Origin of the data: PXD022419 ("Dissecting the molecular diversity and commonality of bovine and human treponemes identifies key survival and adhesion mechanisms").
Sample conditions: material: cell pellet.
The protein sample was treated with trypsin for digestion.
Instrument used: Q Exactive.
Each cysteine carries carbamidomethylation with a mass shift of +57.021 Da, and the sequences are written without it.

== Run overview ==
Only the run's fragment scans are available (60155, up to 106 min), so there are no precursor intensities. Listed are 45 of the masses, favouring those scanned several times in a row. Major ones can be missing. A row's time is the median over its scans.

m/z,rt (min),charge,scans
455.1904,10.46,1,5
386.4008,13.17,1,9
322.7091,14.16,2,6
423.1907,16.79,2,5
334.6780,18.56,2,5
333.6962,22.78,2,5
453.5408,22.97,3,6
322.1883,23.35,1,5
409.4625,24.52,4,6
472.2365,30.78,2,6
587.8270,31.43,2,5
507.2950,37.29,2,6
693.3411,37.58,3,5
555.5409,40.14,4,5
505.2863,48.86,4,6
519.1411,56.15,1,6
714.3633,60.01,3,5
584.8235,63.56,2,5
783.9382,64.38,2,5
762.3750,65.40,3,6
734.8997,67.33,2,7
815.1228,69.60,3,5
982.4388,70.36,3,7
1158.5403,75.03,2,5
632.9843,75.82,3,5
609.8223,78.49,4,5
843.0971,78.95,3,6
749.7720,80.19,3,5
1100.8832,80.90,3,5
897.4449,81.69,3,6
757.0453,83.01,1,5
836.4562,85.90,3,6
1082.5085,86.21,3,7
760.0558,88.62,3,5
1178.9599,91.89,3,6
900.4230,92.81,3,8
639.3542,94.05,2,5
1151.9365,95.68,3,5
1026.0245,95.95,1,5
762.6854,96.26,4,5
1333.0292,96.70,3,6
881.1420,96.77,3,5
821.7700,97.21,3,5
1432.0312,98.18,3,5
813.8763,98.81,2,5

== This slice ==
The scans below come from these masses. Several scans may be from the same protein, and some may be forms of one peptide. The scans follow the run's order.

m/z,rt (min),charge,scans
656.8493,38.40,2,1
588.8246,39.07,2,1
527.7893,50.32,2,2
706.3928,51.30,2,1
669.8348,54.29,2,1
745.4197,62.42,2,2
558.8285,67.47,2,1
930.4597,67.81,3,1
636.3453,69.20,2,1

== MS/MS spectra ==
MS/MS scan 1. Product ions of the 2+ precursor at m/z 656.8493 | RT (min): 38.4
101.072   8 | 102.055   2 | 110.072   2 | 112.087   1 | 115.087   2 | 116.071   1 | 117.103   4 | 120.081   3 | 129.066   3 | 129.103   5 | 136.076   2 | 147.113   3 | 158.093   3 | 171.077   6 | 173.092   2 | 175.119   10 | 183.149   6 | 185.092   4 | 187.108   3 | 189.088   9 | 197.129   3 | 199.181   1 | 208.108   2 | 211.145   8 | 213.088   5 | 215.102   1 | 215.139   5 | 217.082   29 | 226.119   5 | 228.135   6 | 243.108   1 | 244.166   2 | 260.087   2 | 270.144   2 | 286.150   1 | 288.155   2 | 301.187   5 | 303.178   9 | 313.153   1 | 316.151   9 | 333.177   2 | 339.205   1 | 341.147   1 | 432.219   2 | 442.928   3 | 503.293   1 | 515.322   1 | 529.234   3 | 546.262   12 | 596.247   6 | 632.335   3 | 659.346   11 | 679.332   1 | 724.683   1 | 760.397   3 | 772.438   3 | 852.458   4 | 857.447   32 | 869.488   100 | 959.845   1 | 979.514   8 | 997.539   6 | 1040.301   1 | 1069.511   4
Putative IDs:
1) TDVQPLINEGAR: 99%
Annotation: 869.488: y8; 217.082: b2; 546.262: y5; 659.346: y6; 175.119: y1; 316.151: b3; 189.088: a2; 303.178: y3; 211.145: internal PL; 101.072: immonium Q; 228.135: internal VQ; 183.149: internal PL-CO; 997.539: y9; 226.119: internal QP; 852.458: y8-NH3; 772.438: y7; 529.234: y5-NH3; 158.093: y1-NH3; 187.108: internal DV-CO; 129.066: internal GA; 102.055: immonium E; 432.219: y4; 288.155: a3; 286.150: y3-NH3; 112.087: immonium R-NH3; 215.102: internal DV; 339.205: internal QPL

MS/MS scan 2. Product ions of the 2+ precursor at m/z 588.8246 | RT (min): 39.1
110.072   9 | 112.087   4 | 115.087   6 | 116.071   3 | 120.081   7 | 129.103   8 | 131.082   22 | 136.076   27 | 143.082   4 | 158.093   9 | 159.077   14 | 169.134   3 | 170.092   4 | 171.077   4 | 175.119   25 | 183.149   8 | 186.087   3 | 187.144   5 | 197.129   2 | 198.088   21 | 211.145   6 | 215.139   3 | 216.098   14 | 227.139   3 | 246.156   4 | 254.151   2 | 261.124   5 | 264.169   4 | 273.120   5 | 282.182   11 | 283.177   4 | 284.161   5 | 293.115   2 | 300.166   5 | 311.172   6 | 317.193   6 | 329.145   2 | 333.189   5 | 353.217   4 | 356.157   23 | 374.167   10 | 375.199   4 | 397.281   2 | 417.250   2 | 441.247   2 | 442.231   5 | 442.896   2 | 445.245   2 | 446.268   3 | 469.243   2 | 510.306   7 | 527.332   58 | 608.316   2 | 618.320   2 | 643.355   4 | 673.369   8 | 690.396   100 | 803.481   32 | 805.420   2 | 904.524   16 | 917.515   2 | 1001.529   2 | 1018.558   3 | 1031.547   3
Putative IDs:
1) SANTIYPIAAR: 99%
Annotation: 690.396: y6; 527.332: y5; 803.481: y7; 136.076: immonium Y; 175.119: y1; 356.157: b4-H2O; 131.082: a2; 198.088: internal NT-H2O; 904.524: y8; 159.077: b2; 216.098: internal NT; 282.182: internal PIA; 374.167: b4; 158.093: y1-NH3; 673.369: y6-NH3; 183.149: internal PI-CO; 510.306: y5-NH3; 211.145: internal PI; 317.193: y3; 115.087: internal AA-CO; 261.124: internal YP; 300.166: y3-NH3; 187.144: internal TI-CO; 273.120: b3; 264.169: y5 2+; 112.087: immonium R-NH3; 143.082: internal AA; 353.217: internal PIAA; 246.156: y2; 1018.558: y9; 186.087: internal AN; 215.139: internal TI; 469.243: b5-H2O; 197.129: internal TI-H2O; 445.245: internal YPIA

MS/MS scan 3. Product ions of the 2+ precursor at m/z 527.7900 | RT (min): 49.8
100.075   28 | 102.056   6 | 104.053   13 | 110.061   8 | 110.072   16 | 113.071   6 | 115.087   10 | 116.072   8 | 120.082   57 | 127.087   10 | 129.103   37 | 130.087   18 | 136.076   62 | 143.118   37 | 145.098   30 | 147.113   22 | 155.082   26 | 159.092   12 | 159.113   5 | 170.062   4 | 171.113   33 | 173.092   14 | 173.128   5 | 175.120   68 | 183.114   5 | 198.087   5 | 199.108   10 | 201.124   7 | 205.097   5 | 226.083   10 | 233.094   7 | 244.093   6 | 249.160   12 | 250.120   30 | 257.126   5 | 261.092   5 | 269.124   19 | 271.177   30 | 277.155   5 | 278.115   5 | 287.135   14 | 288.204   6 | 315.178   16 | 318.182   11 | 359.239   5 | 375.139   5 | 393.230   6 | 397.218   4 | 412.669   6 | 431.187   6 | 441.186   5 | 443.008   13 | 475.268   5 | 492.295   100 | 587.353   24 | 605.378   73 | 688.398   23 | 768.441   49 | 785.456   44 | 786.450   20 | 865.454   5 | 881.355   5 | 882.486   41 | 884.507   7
Putative IDs:
1) ATNYIGFIR: 99%
Annotation: 492.295: y4; 605.378: y5; 175.120: y1; 136.076: immonium Y; 120.082: immonium F; 768.441: y6; 882.486: y7; 145.098: a2; 250.120: internal NY-CO; 271.177: y2-NH3; 155.082: b2-H2O; 269.124: b3-H2O; 287.135: b3; 173.092: b2; 249.160: internal YI-CO; 318.182: internal IGF; 288.204: y2; 865.454: y7-NH3; 475.268: y4-NH3; 278.115: internal NY; 277.155: internal YI; 205.097: internal GF
Probable co-eluting peptide: GIVPTVEALR, charge 2, m/z 527.82; its peaks: 171.113: b2; 359.239: y3; 587.353: y5; 688.398: y6; 785.456: y7

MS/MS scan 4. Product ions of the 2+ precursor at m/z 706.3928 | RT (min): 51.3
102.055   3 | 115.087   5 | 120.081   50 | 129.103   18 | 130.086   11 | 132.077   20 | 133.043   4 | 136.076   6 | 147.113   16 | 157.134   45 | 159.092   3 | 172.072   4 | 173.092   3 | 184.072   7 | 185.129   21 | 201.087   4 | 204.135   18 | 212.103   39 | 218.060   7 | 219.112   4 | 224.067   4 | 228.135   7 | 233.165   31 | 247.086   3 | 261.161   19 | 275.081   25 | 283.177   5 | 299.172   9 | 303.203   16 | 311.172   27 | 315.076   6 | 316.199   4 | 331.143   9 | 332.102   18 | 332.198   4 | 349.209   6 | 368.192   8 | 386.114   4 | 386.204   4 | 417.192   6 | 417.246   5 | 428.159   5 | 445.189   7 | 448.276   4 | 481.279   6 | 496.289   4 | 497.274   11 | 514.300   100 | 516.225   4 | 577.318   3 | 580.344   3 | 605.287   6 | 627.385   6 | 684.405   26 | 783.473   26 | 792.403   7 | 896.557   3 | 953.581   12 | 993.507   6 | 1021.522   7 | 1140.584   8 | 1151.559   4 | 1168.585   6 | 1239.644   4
Putative IDs:
1) AINCGIVGLPNVGK: 99%
Annotation: 514.300: y5; 157.134: a2; 212.103: internal PN; 311.172: internal PNV; 783.473: y8; 684.405: y7; 275.081: internal NC; 185.129: b2; 129.103: y1-H2O; 332.102: internal NCG; 204.135: y2; 147.113: y1; 303.203: y3; 953.581: y10; 497.274: y5-NH3; 130.086: y1-NH3; 299.172: b3; 331.143: internal CGI; 368.192: internal PNVG; 218.060: internal CG; 228.135: internal IN; 445.189: internal INCG; 627.385: y6; 417.246: y4; 133.043: immonium C(cam); 516.225: b5; 247.086: internal NC-CO; 896.557: y9
Probable co-eluting peptide: LFAAETAMEVTTK, charge 2, m/z 706.36; its peaks: 261.161: b2; 332.198: b3; 349.209: y3; 448.276: y4; 577.318: y5; 1151.559: y11

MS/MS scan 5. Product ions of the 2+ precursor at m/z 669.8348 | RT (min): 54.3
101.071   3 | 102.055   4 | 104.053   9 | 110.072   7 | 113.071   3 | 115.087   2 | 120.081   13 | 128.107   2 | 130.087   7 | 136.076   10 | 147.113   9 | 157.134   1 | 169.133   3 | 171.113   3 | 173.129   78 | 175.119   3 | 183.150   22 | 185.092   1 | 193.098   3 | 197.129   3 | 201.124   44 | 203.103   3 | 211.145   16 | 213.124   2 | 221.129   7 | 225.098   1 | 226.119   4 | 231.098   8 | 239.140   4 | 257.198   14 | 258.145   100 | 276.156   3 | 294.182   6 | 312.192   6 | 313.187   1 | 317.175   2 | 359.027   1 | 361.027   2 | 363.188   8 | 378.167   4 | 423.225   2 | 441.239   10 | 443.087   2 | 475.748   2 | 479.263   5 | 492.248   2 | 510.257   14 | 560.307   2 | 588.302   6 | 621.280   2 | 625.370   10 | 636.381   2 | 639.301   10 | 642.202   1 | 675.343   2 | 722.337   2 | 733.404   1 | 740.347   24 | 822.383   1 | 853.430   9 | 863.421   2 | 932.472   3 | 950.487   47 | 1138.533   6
Putative IDs:
1) SLGMPITEFSEK: 99%
Annotation: 258.145: b3; 173.129: a2; 950.487: y8; 201.124: b2; 740.347: y6; 183.150: internal PI-CO; 211.145: internal PI; 510.257: y4; 120.081: immonium F; 441.239: internal PITE; 639.301: y5; 853.430: y7; 147.113: y1; 104.053: immonium M; 363.188: y3; 231.098: internal TE; 130.087: y1-NH3; 588.302: internal PITEF; 294.182: internal PIT-H2O; 312.192: internal PIT; 378.167: internal TEF; 102.055: immonium E; 276.156: y2; 203.103: internal TE-CO; 171.113: internal LG; 932.472: y8-H2O; 475.748: y8 2+; 492.248: y4-H2O; 722.337: y6-H2O

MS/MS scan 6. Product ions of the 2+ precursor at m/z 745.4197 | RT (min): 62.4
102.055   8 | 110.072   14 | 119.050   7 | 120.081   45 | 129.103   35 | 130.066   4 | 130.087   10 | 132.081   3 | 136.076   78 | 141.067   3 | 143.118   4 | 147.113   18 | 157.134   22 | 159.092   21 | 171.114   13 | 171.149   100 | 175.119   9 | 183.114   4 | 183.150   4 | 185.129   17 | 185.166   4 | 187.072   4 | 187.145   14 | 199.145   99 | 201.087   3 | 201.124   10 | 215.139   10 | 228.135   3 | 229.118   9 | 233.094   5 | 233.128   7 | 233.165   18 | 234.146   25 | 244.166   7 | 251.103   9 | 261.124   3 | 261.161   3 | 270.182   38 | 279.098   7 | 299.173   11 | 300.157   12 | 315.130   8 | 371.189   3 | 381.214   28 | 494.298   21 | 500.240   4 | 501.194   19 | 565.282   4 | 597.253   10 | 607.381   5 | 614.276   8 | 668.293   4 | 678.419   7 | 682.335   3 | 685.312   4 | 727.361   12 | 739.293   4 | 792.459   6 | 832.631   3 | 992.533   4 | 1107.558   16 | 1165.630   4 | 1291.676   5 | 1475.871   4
Putative IDs:
1) VVALDAENALLFSK: 99%
Annotation: 171.149: a2; 199.145: b2; 120.081: immonium F; 270.182: b3; 129.103: y1-H2O; 381.214: y3; 234.146: y2; 157.134: internal AL-CO; 494.298: y4; 147.113: y1; 233.165: internal LF-CO; 185.129: internal AL; 1107.558: y10; 171.114: internal VA; 300.157: internal ALD; 299.173: internal NAL; 130.087: y1-NH3; 201.124: internal LD-CO; 229.118: internal LD; 315.130: internal AEN; 102.055: immonium E; 678.419: y6; 792.459: y7; 1291.676: y12; 607.381: y5; 992.533: y9; 187.072: internal DA; 143.118: internal VA-CO; 261.161: internal LF; 201.087: internal AE

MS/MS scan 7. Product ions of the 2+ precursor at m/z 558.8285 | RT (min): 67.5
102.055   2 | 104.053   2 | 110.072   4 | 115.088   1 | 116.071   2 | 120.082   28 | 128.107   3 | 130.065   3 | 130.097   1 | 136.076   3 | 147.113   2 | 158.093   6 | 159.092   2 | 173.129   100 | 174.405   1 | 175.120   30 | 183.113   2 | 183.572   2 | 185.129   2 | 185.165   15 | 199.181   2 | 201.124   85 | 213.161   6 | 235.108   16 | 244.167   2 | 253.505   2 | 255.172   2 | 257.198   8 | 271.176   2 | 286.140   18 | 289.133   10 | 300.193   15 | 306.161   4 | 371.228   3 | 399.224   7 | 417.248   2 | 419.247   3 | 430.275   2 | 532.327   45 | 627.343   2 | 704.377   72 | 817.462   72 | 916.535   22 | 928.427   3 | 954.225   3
Putative IDs:
1) SLVLGDLLMR: 99%
Annotation: 173.129: a2; 201.124: b2; 817.462: y7; 704.377: y6; 532.327: y4; 175.120: y1; 916.535: y8; 286.140: internal LGD; 185.165: internal LV-CO; 300.193: b3; 289.133: y2-NH3; 399.224: internal LGDL; 213.161: internal LV; 158.093: y1-NH3; 306.161: y2; 419.247: y3; 104.053: immonium M; 183.113: b2-H2O

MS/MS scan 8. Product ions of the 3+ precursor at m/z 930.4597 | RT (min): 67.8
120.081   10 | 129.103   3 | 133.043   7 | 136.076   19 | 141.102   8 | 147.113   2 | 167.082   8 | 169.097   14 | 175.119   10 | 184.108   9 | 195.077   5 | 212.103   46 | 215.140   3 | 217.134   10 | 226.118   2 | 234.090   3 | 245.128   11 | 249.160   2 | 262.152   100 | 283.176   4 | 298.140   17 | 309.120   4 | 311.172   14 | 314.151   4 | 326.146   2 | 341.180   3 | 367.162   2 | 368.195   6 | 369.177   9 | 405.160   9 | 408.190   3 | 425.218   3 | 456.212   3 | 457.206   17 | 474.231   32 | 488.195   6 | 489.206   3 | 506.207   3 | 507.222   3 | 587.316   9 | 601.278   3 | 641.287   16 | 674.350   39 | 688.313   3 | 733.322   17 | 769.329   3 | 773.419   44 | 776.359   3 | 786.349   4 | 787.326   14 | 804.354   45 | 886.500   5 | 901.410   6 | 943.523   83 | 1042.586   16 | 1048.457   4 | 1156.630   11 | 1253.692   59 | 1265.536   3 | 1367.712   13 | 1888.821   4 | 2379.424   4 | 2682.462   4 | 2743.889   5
Putative IDs:
1) APAESANYPFCTINPNVGIVSLPDSR: 98%
Annotation: 262.152: y2; 943.523: y9; 1253.692: y12; 212.103: internal NP; 804.354: b8; 773.419: y7; 674.350: y6; 474.231: y4; 136.076: immonium Y; 457.206: y4-NH3; 298.140: internal PAE; 1042.586: y10; 641.287: b7; 311.172: internal PNV; 169.097: b2; 787.326: b8-NH3; 1367.712: y13; 245.128: y2-NH3; 1156.630: y11; 175.119: y1; 120.081: immonium F; 587.316: y5; 405.160: internal PFC; 184.108: internal NP-CO; 369.177: b4; 141.102: a2; 133.043: immonium C(cam); 901.410: b9; 368.195: internal PNVG; 886.500: y8; 1048.457: b10; 786.349: b8-H2O; 425.218: internal NPNV; 506.207: internal PFCT; 215.140: internal TI; 456.212: b5; 408.190: internal YPF; 776.359: a8; 341.180: a4; 326.146: internal NPN

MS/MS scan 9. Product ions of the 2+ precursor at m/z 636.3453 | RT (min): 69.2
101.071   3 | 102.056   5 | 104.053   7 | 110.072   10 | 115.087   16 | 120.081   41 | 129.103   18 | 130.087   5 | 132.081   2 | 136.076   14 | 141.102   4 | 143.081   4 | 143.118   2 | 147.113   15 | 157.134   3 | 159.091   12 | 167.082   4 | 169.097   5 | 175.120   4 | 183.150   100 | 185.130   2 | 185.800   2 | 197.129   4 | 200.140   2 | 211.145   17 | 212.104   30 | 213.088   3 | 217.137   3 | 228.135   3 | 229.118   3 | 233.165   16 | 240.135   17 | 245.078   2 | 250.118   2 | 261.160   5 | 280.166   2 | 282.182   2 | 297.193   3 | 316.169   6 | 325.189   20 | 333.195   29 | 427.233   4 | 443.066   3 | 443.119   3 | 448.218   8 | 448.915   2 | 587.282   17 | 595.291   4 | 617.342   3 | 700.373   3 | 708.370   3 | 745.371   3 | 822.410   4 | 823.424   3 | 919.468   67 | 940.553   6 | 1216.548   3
Putative IDs:
1) AAPIPNLFDWK: 99%
Annotation: 919.468: y7; 120.081: immonium F; 333.195: y2; 325.189: internal IPN; 129.103: y1-H2O; 240.135: b3; 587.282: internal PNLFD; 115.087: a2; 147.113: y1; 159.091: immonium W; 448.218: y3; 316.169: y2-NH3; 130.087: y1-NH3; 143.081: b2; 595.291: y4; 822.410: y6; 708.370: y5; 282.182: internal API

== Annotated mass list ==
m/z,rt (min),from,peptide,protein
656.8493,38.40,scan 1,TDVQPLINEGAR,2-hydroxyacyl-CoA dehydratase (A0AAF1DB93)
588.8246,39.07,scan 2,SANTIYPIAAR,2-hydroxyacyl-CoA dehydratase (A0AAF1DB93)
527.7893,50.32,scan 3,ATNYIGFIR,2-hydroxyacyl-CoA dehydratase (A0AAF1DB93)
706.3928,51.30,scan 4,AINCGIVGLPNVGK,ychF
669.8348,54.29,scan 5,SLGMPITEFSEK,2-hydroxyacyl-CoA dehydratase (A0AAF1DB93)
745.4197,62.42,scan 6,VVALDAENALLFSK,2-hydroxyacyl-CoA dehydratase (A0AAF1DB93)
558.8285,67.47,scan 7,SLVLGDLLMR,2-hydroxyacyl-CoA dehydratase (A0AAF1DB93)
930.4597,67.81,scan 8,APAESANYPFCTINPNVGIVSLPDSR,ychF
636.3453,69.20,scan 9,AAPIPNLFDWK,2-hydroxyacyl-CoA dehydratase (A0AAF1DB93)

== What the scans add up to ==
- Scans 1, 2, 3, 5, 6, 7 and 9: 7 peptides of 2-hydroxyacyl-CoA dehydratase (FUT82_00075, A0AAF1DB93, Treponema phagedenis). These scans cover residues 20-33, 160-170, 177-188, 542-553, 742-752, 1199-1207 and 1247-1256 of its 1552 residues.
- Scans 4 and 8: 2 peptides of Ribosome-binding ATPase YchF (ychF, A0A7H8VQD1, Treponema phagedenis). These scans cover residues 2-15 and 25-50 of its 368 residues.